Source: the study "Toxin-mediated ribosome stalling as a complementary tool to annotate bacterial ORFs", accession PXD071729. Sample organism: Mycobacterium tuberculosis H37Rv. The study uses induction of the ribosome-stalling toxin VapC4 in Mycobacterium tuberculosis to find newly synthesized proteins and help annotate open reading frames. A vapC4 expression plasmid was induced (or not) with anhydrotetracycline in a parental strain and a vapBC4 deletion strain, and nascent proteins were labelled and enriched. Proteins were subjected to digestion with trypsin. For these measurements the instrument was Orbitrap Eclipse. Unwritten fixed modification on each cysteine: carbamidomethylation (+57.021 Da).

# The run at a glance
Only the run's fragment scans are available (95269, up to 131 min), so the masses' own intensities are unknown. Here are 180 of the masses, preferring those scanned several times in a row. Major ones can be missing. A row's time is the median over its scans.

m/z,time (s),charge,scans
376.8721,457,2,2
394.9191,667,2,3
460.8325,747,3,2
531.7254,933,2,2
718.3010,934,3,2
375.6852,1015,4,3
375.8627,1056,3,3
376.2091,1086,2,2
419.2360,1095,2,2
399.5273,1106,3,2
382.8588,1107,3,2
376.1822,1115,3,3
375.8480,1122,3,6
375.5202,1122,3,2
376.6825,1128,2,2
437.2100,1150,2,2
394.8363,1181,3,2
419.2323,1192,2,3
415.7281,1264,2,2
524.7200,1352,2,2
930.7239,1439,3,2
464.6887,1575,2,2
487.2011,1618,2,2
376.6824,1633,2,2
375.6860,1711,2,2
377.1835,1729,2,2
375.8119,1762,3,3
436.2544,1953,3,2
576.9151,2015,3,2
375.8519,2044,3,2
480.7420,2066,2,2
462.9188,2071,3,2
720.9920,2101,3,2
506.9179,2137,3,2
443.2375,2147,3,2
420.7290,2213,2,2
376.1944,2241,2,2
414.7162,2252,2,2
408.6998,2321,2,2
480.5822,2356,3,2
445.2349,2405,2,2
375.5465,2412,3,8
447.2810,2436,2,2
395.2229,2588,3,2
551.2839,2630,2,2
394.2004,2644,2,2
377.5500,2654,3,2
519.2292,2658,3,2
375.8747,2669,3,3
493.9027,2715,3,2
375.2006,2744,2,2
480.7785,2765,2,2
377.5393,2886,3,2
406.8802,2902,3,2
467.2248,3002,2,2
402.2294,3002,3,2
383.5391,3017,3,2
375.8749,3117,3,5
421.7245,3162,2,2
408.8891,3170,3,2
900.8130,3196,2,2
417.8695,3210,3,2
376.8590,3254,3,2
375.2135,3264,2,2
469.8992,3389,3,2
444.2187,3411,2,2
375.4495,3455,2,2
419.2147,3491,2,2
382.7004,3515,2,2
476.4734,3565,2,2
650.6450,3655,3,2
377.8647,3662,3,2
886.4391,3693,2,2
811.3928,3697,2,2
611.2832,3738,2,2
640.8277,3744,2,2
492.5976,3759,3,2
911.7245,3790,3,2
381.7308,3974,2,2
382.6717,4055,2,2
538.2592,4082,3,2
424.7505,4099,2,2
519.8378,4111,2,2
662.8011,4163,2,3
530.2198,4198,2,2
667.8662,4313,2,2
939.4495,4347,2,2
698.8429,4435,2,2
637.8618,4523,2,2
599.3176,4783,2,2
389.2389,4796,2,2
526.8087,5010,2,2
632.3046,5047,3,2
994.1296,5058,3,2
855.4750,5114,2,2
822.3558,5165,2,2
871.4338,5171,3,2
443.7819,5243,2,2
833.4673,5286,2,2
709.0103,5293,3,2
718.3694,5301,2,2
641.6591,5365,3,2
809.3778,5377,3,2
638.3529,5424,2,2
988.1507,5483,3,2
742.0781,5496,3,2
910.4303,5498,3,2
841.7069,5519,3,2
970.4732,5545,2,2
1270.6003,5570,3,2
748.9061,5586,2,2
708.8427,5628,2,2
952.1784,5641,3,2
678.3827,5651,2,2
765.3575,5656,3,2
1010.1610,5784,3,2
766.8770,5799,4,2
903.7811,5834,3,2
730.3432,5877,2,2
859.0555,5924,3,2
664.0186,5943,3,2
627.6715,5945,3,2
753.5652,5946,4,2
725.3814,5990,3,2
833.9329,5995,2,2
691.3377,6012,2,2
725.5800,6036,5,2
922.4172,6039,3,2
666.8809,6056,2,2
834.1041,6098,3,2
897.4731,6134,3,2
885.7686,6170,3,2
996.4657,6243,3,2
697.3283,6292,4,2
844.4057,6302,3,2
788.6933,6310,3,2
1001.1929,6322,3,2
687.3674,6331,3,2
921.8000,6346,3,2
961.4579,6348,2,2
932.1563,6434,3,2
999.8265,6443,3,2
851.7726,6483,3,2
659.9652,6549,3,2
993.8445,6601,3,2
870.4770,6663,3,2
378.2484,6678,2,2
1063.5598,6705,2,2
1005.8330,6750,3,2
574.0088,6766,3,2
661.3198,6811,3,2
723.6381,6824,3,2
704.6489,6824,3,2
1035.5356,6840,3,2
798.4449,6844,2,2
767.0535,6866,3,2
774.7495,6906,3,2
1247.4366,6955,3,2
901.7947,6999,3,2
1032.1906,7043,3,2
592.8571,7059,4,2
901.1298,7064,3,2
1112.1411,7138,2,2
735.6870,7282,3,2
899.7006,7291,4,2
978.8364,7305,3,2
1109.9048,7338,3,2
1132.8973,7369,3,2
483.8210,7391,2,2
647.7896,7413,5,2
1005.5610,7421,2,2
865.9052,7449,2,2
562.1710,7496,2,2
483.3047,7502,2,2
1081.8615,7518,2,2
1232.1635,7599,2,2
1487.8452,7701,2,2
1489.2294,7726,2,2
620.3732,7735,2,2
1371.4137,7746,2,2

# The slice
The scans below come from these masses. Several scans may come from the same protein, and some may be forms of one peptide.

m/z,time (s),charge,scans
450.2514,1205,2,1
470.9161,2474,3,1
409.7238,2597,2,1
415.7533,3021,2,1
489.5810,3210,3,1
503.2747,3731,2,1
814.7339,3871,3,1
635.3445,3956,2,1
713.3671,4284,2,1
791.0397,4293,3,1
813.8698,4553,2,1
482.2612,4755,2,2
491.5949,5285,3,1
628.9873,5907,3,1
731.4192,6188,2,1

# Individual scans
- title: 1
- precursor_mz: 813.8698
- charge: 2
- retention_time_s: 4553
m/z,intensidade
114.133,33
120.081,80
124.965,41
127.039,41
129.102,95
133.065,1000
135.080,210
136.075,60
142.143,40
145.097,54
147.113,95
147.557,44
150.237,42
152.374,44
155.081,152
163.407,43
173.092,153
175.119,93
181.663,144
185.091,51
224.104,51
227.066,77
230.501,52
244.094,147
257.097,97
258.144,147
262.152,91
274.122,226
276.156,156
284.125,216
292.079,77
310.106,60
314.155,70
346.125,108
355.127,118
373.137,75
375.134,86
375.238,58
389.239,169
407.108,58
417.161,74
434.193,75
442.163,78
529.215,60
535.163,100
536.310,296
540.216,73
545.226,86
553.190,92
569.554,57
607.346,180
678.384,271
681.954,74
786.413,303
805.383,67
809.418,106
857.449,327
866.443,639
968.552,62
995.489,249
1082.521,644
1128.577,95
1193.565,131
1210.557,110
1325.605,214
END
Fragment annotation:
y1 +K 147.113
y2 +E 276.156
y3 +I 389.239
y4 +F 536.310
y5 +A 607.346
y6 +A 678.384
y7 +M 809.418
y8 +G 866.443
y9 +E 995.489
y10 +S 1082.521
y12 +DQ 1325.605
b2 +AT 173.092
b4 +ED 417.161
b5 +Q 545.226
y1-H2O 129.102
y2-H2O 258.144
y11-NH3 1193.565
b2-H2O 155.081
b3-H2O 284.125
a2 145.097
internal-DQ 244.094
internal-MAA 274.122
internal-TED 346.125
internal-EDQ-H2O 355.127
internal-EDQ 373.137
imm F 120.081
Suggested sequence: ATEDQSEGMAAFIEK
Match probability: 0.99
Lower-ranked matches: nothing close

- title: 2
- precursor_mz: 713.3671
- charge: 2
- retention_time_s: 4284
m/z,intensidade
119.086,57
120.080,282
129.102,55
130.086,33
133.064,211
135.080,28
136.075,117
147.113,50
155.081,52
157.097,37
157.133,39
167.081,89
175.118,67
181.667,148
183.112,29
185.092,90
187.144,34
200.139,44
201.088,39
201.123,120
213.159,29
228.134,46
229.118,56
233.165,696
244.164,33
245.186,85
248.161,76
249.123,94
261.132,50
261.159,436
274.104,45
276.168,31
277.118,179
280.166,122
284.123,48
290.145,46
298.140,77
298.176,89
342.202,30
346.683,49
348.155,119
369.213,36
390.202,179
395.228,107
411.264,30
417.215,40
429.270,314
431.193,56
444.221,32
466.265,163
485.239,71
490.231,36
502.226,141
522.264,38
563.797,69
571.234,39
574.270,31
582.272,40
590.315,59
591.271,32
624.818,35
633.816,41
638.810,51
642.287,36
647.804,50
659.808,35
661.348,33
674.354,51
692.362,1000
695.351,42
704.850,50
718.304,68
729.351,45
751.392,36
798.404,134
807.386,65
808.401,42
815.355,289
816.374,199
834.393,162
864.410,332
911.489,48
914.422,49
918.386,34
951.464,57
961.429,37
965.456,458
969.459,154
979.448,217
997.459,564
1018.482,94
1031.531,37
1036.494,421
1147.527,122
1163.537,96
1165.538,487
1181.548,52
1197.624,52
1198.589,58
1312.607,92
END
Fragment annotation:
y1 +K 147.113
y4 +GAD 390.202
y6 +IS 590.315
y7 +A 661.348
y8 +H 798.404
y9 +I 911.489
y11 2+ +SQ 563.797
y12 +A 1197.624
b2 +DI 229.118
y1-H2O 129.102
y1-NH3 130.086
a2 201.123
p-NH3 2+ 704.850
Suggested sequence: DIASQIHAISGADK
Match probability: 0.90
Lower-ranked matches: nothing close
Probably mixed in: NLGNLVPTDPDDR (2+), giving y1 175.118, b2 228.134, y2 290.145, y4 502.226, y6 718.304, y7 815.355, y8 914.422

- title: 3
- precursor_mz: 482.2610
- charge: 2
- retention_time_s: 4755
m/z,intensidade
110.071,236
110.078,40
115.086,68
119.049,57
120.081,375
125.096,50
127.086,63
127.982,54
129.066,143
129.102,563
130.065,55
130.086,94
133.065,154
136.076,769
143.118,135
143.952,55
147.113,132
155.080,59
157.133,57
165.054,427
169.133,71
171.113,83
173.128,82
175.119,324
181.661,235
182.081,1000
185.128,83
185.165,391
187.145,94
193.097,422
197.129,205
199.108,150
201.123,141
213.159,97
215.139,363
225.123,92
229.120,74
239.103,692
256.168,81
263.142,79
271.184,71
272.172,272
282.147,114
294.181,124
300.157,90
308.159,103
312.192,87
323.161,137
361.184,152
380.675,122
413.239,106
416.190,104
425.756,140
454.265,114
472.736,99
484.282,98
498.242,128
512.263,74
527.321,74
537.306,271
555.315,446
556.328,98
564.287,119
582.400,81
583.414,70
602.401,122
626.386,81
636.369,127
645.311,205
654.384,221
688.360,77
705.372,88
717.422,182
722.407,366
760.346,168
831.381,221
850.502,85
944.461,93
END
Fragment annotation:
y1 +Y 182.081
y2 +G 239.103
b2 +TP 199.108
b3 +T 300.157
b4 +I 413.239
b5 +A 484.282
b6 +A 555.315
b7 +V 654.384
b3-H2O 282.147
b6-H2O 537.306
b7-H2O 636.369
a2 171.113
a6 527.321
a7 626.386
internal-IAA 256.168
internal-PTI-H2O 294.181
internal-PTI 312.192
internal-PTIAA 454.265
imm Y 136.076
Suggested sequence: TPTIAAVAGY
Match probability: 0.99
Lower-ranked matches: nothing close

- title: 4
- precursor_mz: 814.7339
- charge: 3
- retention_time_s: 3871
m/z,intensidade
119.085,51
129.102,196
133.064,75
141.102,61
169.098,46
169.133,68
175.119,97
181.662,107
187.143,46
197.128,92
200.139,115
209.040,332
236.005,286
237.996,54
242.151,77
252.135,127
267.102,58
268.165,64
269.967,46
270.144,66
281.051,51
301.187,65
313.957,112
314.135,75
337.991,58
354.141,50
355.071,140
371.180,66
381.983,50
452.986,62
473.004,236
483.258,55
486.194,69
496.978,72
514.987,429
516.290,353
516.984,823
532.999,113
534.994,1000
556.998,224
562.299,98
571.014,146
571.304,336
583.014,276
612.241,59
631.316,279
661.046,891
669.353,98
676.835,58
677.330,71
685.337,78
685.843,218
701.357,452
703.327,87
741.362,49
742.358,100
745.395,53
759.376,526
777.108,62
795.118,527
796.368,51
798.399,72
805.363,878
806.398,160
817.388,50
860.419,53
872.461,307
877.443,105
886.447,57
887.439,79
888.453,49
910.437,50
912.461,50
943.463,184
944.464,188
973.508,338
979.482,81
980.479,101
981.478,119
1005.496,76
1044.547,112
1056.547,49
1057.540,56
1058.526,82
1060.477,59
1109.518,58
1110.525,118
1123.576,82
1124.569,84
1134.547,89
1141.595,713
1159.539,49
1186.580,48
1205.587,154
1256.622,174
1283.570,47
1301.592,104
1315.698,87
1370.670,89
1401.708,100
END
Fragment annotation:
y1 +R 175.119
y5 516.290
y6 +D 631.316
y7 +Q 759.376
y8 +L 872.461
y9 +T 973.508
y10 +A 1044.547
y11 +P 1141.595
y11 2+ 571.304
y12 +D 1256.622
b3 +AAV 242.151
b8 703.327
b11 +INQ 1058.526
b12 +Q 1186.580
b13 +D 1301.592
y7-H2O 741.362
y7-NH3 742.358
y11-H2O 1123.576
y11-NH3 1124.569
y11-H2O 2+ 562.299
b6-H2O 483.258
b9-H2O 798.399
internal-PAT-H2O 252.135
internal-PAT 270.144
internal-NQQD 486.194
Suggested sequence: AAVGTTSDINQQDPATLQDGGNLR
Match probability: 0.99
Lower-ranked matches: nothing close
Probably mixed in: NLPVAEQAGQVEM[+15.9949]VK (2+), giving y8 877.443, y10 1134.547, y11 1205.587, y13 1401.708

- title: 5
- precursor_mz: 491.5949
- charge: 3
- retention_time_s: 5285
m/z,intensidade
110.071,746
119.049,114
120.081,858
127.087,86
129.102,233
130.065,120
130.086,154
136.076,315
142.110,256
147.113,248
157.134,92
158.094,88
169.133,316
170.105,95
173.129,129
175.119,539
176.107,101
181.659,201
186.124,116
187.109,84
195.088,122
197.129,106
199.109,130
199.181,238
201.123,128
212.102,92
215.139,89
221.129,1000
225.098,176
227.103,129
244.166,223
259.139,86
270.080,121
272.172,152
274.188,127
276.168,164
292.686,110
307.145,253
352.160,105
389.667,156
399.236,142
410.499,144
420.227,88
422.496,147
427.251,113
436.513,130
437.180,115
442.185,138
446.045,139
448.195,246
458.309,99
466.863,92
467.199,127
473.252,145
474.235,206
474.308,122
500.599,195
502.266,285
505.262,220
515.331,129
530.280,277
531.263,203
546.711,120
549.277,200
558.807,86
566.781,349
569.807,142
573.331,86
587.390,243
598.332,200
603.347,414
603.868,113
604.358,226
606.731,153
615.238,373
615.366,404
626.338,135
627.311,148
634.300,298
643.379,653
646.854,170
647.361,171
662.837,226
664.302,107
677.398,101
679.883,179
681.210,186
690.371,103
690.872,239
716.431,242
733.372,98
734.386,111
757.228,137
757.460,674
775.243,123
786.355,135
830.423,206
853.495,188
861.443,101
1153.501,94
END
Fragment annotation:
y1 +R 175.119
y4 +CVA 505.262
y5 +E 634.300
y6 +V 733.372
y7 +P 830.423
b3 +RLE 399.236
b4 +M 530.280
y1-NH3 158.094
b2-NH3 2+ 127.087
b5-NH3 626.338
Suggested sequence: RLEMLPVECVAR
Match probability: 0.90
Lower-ranked matches: nothing close

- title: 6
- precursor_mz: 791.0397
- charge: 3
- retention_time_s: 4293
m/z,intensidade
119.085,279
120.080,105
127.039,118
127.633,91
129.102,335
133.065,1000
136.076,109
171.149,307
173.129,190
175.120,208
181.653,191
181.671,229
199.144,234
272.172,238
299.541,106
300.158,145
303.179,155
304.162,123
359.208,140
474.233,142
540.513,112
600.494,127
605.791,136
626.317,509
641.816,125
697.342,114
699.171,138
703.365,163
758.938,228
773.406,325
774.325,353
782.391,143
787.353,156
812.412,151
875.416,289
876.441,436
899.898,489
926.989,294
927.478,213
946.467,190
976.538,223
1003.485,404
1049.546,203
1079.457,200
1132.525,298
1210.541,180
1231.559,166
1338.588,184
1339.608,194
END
Fragment annotation: -
Suggested sequence: no confident match

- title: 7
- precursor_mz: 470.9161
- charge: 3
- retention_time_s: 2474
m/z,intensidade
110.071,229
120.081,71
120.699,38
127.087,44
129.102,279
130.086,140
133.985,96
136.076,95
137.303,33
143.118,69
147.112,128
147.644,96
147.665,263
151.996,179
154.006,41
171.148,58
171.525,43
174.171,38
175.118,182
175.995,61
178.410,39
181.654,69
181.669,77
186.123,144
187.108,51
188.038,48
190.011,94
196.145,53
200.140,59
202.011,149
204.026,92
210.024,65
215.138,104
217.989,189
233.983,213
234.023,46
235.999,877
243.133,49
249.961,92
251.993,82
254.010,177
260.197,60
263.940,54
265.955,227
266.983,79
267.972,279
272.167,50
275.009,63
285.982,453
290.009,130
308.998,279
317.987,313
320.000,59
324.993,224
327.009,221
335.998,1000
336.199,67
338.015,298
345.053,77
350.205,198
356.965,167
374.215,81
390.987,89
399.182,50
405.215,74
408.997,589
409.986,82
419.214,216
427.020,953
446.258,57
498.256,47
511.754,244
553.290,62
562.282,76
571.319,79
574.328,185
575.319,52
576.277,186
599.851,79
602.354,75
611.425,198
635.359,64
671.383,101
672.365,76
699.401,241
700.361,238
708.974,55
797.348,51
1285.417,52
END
Fragment annotation:
y1 +K 147.112
y2 +I 260.197
b2 +SV 187.108
b5 +RDL 571.319
b6 +E 700.361
b7 2+ +H 419.214
b9 2+ +AN 511.754
b10 2+ +E 576.277
y1-H2O 129.102
y1-NH3 130.086
a6 672.365
imm H 110.071
Suggested sequence: SVRDLEHANEIK
Match probability: 0.90
Lower-ranked matches: nothing close

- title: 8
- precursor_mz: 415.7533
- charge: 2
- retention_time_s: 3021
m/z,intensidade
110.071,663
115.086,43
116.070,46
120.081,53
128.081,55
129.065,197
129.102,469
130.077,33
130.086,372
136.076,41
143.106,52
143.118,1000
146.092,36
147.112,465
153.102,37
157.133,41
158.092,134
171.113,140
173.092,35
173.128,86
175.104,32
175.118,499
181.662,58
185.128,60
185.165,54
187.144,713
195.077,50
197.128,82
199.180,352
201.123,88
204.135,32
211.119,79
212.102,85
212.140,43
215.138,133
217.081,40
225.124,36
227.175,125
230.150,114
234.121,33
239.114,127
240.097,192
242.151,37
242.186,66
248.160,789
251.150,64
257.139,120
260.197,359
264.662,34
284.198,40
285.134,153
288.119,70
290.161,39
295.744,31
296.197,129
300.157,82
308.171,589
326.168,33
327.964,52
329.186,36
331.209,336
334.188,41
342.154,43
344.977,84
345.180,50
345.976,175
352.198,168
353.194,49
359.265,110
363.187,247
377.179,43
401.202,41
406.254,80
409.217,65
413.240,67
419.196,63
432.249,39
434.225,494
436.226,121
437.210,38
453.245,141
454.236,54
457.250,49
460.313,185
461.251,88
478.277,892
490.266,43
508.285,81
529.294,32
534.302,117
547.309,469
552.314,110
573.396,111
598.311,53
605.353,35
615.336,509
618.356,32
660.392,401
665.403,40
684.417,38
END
Fragment annotation:
y1 +K 147.112
y2 +T 248.160
y3 +D 363.187
y4 +A 434.225
y5 +I 547.309
y6 +I 660.392
b2 +GI 171.113
b3 +I 284.198
y1-H2O 129.102
y1-NH3 130.086
y2-H2O 230.150
y3-H2O 345.180
y5-H2O 529.294
b2-H2O 153.102
a2 143.118
internal-ADT 288.119
internal-IAD 300.157
internal-IADT 401.202
internal-IIAD 413.240
Suggested sequence: GIIIADTK
Match probability: 0.99
Lower-ranked matches: nothing close
Probably mixed in: TLHFGVR (2+), giving y1 175.118, b2 215.138, y3 331.209, b3 352.198, y4 478.277, y5 615.336

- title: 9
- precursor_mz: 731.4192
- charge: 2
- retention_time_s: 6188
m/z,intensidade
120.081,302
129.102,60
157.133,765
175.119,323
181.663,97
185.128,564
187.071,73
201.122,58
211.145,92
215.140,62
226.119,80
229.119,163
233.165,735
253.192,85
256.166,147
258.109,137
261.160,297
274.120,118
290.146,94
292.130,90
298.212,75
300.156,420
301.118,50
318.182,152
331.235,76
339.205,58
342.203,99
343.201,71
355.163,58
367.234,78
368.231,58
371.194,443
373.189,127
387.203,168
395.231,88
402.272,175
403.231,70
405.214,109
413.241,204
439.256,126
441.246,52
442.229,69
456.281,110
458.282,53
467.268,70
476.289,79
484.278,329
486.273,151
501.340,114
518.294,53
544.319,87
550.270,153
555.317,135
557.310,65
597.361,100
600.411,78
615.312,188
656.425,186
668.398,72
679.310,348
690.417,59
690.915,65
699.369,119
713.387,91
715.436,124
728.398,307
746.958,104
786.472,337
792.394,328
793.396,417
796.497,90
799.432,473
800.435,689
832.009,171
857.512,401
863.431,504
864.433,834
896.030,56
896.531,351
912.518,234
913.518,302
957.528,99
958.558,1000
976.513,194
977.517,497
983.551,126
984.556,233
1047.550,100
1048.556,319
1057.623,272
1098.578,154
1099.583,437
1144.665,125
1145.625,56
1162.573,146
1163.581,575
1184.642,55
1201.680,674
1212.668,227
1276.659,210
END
Fragment annotation:
y3 +AIK 331.235
y4 +A 402.272
y5 +V 501.340
y6 +V 600.411
y7 +D 715.436
y8 +A 786.472
y9 +A 857.512
y10 +T 958.558
y11 +V 1057.623
y12 +S 1144.665
y13 +G 1201.680
b2 +LF 261.160
b3 +G 318.182
b4 +S 405.214
y1-H2O 129.102
b4-H2O 387.203
b5-H2O 486.273
b13-H2O 1184.642
a2 233.165
internal-AAI 256.166
internal-AAD 258.109
internal-FGS-H2O 274.120
internal-FGS 292.130
internal-VTAA 343.201
imm F 120.081
Suggested sequence: LFGSVTAADVVAAIK
Match probability: 0.99
Lower-ranked matches: nothing close

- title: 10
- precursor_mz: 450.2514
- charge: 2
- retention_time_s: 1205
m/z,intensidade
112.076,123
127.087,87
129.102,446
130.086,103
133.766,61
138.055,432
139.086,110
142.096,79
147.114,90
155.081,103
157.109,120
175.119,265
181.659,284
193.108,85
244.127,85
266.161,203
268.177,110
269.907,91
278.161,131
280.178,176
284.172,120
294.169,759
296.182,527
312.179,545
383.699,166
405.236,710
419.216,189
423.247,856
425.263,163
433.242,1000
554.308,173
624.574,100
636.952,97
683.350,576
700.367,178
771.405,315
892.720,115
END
Fragment annotation:
y1 +K 147.114
y7 700.367
y8 +A 771.405
y1-H2O 129.102
y1-NH3 130.086
y2-H2O 244.127
Suggested sequence: KAGGPNLDK
Match probability: 0.80
Lower-ranked matches: nothing close

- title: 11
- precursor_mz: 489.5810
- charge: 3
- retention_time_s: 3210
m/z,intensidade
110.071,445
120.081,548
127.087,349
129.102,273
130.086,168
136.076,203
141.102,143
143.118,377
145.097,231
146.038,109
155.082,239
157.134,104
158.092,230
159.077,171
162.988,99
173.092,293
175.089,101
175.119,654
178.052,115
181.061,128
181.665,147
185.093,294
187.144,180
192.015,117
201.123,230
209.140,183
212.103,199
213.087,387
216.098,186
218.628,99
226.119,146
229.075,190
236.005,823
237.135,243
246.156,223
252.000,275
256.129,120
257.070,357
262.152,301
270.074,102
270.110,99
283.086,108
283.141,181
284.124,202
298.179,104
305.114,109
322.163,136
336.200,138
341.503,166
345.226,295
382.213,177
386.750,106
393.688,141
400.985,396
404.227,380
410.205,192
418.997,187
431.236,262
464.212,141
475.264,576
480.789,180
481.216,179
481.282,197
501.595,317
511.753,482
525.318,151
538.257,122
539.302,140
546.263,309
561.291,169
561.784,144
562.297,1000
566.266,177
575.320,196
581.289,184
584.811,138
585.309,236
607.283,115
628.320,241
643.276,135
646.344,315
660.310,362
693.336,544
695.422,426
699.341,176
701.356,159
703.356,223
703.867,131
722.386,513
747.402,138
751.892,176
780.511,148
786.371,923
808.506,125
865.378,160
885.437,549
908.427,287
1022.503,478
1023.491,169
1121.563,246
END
Fragment annotation:
y1 +R 175.119
y2 +A 246.156
y4 +SA 404.227
y5 +A 475.264
y6 +S 562.297
y7 +M 693.336
y9 +SQ 908.427
y11 2+ +TI 561.784
b2 +AT 173.092
b7 646.344
y1-NH3 158.092
b2-H2O 155.082
b3-H2O 226.119
a2 145.097
Suggested sequence: ATATTISQMSASAAR
Match probability: 0.99
Lower-ranked matches: nothing close
Probably mixed in: TGRPLIGINDGAGAR (3+), giving b2 159.077, y5 431.236, b5 525.318, y6 546.263, y7 660.310, b7 695.422, b8 808.506

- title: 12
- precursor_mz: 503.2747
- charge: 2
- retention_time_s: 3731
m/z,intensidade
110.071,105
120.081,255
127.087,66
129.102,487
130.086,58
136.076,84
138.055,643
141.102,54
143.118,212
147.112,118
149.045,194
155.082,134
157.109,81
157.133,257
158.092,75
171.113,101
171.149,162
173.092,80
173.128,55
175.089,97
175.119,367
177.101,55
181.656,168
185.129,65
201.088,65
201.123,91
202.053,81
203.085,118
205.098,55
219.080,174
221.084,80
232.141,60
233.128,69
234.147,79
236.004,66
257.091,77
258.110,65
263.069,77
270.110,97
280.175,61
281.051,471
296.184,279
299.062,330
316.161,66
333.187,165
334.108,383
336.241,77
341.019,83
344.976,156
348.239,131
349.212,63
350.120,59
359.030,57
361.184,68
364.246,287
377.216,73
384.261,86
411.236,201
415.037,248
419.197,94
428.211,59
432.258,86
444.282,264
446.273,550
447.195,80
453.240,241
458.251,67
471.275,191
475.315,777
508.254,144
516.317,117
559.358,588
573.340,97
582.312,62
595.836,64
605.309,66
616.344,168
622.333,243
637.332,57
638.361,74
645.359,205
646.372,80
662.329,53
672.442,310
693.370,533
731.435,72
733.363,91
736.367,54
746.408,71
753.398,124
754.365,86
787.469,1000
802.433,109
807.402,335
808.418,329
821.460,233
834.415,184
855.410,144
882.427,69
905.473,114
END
Fragment annotation:
y1 +R 175.119
y2 +G 232.141
y3 +T 333.187
y4 +L 446.273
y5 +I 559.358
y6 +L 672.442
y7 +D 787.469
b2 +AM[+15.9949] 219.080
b3 +D 334.108
b4 +L 447.195
y1-H2O 157.109
y1-NH3 158.092
y3-NH3 316.161
b2-CH4SO 155.082
b3-CH4SO 270.110
a4 419.197
p-CH4SO 2+ 471.275
Suggested sequence: AM[+15.9949]DLILTGR
Match probability: 0.99
Lower-ranked matches: nothing close
Probably mixed in: AEGLLAVTGDGAHAAR (3+), giving b2 201.088, b3 258.110, y6 582.312, y8 754.365, y9 855.410

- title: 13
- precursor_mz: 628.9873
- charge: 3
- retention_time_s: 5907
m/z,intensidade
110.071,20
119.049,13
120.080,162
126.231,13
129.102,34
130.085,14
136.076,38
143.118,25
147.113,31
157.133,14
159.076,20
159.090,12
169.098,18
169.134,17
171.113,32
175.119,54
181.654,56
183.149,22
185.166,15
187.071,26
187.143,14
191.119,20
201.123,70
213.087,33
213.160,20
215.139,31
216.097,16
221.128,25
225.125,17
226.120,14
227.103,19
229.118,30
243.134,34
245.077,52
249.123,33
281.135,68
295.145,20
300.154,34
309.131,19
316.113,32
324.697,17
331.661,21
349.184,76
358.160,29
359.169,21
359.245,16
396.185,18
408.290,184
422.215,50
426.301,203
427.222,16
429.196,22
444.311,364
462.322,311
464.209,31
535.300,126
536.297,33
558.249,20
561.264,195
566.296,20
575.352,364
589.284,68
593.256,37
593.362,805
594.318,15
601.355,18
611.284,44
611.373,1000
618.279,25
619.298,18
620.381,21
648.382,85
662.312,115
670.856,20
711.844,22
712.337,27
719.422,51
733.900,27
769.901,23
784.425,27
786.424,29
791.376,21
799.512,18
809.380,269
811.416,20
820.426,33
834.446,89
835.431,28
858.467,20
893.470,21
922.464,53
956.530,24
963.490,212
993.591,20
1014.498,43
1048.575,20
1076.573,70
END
Fragment annotation:
y1 +R 175.119
y3 +SS 349.184
y4 +D 464.209
y5 +P 561.264
y5 2+ 281.135
y6 +T 662.312
y6 2+ 331.661
y7 +F 809.380
y8 +I 922.464
b3 +HGN 309.131
b4 +L 422.215
b5 +L 535.300
b6 +L 648.382
b6 2+ 324.697
b7 +A 719.422
b8 +D 834.446
b9 +E 963.490
b10 +I 1076.573
y7-H2O 791.376
y7-H2O 2+ 396.185
a10 1048.575
internal-LAD 300.154
internal-ADE 316.113
internal-DEI 358.160
internal-LADE 429.196
imm H 110.071
imm F 120.080
Suggested sequence: HGNLLLADEIFTPDSSR
Match probability: 0.99
Lower-ranked matches: nothing close

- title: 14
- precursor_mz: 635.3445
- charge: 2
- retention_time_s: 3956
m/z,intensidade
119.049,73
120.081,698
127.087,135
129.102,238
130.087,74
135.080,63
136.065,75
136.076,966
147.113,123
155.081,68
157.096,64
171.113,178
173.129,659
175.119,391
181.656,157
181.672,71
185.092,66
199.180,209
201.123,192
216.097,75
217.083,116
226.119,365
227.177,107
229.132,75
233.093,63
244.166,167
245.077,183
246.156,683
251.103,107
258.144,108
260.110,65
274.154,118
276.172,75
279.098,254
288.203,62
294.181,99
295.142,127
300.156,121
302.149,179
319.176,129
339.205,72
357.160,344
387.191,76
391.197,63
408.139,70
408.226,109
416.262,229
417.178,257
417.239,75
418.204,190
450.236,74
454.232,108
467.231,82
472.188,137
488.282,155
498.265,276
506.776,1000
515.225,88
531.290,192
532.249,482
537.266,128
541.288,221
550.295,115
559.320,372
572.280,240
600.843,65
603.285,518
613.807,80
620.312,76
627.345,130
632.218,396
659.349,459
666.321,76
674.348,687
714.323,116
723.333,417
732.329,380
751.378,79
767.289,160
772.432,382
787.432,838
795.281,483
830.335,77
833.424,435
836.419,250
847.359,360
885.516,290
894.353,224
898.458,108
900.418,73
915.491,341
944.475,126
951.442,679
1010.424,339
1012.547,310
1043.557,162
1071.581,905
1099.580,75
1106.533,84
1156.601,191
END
Fragment annotation:
y1 +R 175.119
y3 +IE 417.239
y4 +A 488.282
y5 +A 559.320
y6 +D 674.348
y7 +I 787.432
y8 +Q 915.491
y9 +P 1012.547
y9 2+ 506.776
y10 +S 1099.580
y10 2+ 550.295
y11 +G 1156.601
b2 +IG 171.113
b3 +S 258.144
y8-NH3 898.458
y9-NH3 2+ 498.265
y10-H2O 2+ 541.288
b9-NH3 836.419
internal-IDA 300.156
internal-PQI 339.205
internal-PQID 454.232
Suggested sequence: IGSPQIDAAIER
Match probability: 0.99
Lower-ranked matches: nothing close
Probably mixed in: CPVCDYVYDEANGDAR (3+), giving y2 246.156, b3 357.160, y4 418.204, y5 532.249, y6 603.285, b5 632.218, y7 732.329, b6 795.281, y8 847.359, b7 894.353, y9 1010.424

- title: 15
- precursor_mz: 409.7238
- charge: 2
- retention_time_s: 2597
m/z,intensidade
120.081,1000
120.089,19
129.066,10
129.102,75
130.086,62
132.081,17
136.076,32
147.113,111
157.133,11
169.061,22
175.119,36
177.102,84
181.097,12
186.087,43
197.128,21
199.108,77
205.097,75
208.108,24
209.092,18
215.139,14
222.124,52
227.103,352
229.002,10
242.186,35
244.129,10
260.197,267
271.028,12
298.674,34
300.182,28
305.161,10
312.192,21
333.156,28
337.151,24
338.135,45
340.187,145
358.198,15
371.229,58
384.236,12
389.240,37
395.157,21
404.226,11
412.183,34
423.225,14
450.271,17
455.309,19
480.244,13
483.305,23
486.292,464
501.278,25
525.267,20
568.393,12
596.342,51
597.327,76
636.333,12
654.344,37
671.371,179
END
Fragment annotation:
y1 +K 147.113
y2 +I 260.197
y3 +E 389.240
y4 +P 486.292
y6 +GQ 671.371
b2 +FG 205.097
b3 +Q 333.156
y1-H2O 129.102
y1-NH3 130.086
y2-H2O 242.186
y3-H2O 371.229
y5-H2O 596.342
y5-NH3 597.327
y5-H2O 2+ 298.674
y6-NH3 654.344
a2 177.102
a3 305.161
internal-GQ 186.087
internal-PE-CO 199.108
internal-PE-H2O 209.092
internal-PE 227.103
internal-PEI 340.187
internal-GQPE 412.183
imm F 120.081
Suggested sequence: FGQPEIK
Match probability: 0.99
Lower-ranked matches: nothing close

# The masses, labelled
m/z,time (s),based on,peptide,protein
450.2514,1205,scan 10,KAGGPNLDK (uncertain),"rplI, if the peptide is right"
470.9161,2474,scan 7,SVRDLEHANEIK,rplI
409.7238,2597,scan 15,FGQPEIK,echA8
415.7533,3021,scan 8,GIIIADTK,purC
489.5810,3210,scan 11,ATATTISQMSASAAR,echA8
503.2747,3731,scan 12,AM[+15.9949]DLILTGR,echA8
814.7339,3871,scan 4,AAVGTTSDINQQDPATLQDGGNLR,oppA
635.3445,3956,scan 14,IGSPQIDAAIER,oppA
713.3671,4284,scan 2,DIASQIHAISGADK,oppA
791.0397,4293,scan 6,unlabelled,-
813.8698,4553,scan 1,ATEDQSEGMAAFIEK,echA8
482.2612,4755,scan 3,TPTIAAVAGY,echA8
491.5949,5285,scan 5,RLEMLPVECVAR,purC
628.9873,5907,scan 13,HGNLLLADEIFTPDSSR,purC
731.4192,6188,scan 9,LFGSVTAADVVAAIK,rplI

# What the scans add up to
- Scans 1, 3, 11, 12 and 15: 5 peptides of Probable enoyl-CoA hydratase EchA8 (echA8, P9WNN9). These scans cover residues 95-104, 127-133, 155-163, 191-205 and 235-249 of its 257 residues.
- Scans 2, 4 and 14: 3 peptides of Oligopeptide-binding protein OppA (oppA, P9WGU5). These scans cover residues 69-92, 174-187 and 516-527 of its 591 residues.
- Scans 5, 8 and 13: 3 peptides of Phosphoribosylaminoimidazole-succinocarboxamide synthase (purC, P9WHN1). These scans cover residues 92-103, 191-198 and 206-222 of its 297 residues.
- Scans 7 and 9: 2 peptides of Large ribosomal subunit protein bL9 (rplI, P9WH79). These scans cover residues 58-69 and 91-105 of its 152 residues. Scan 10 may belong here too.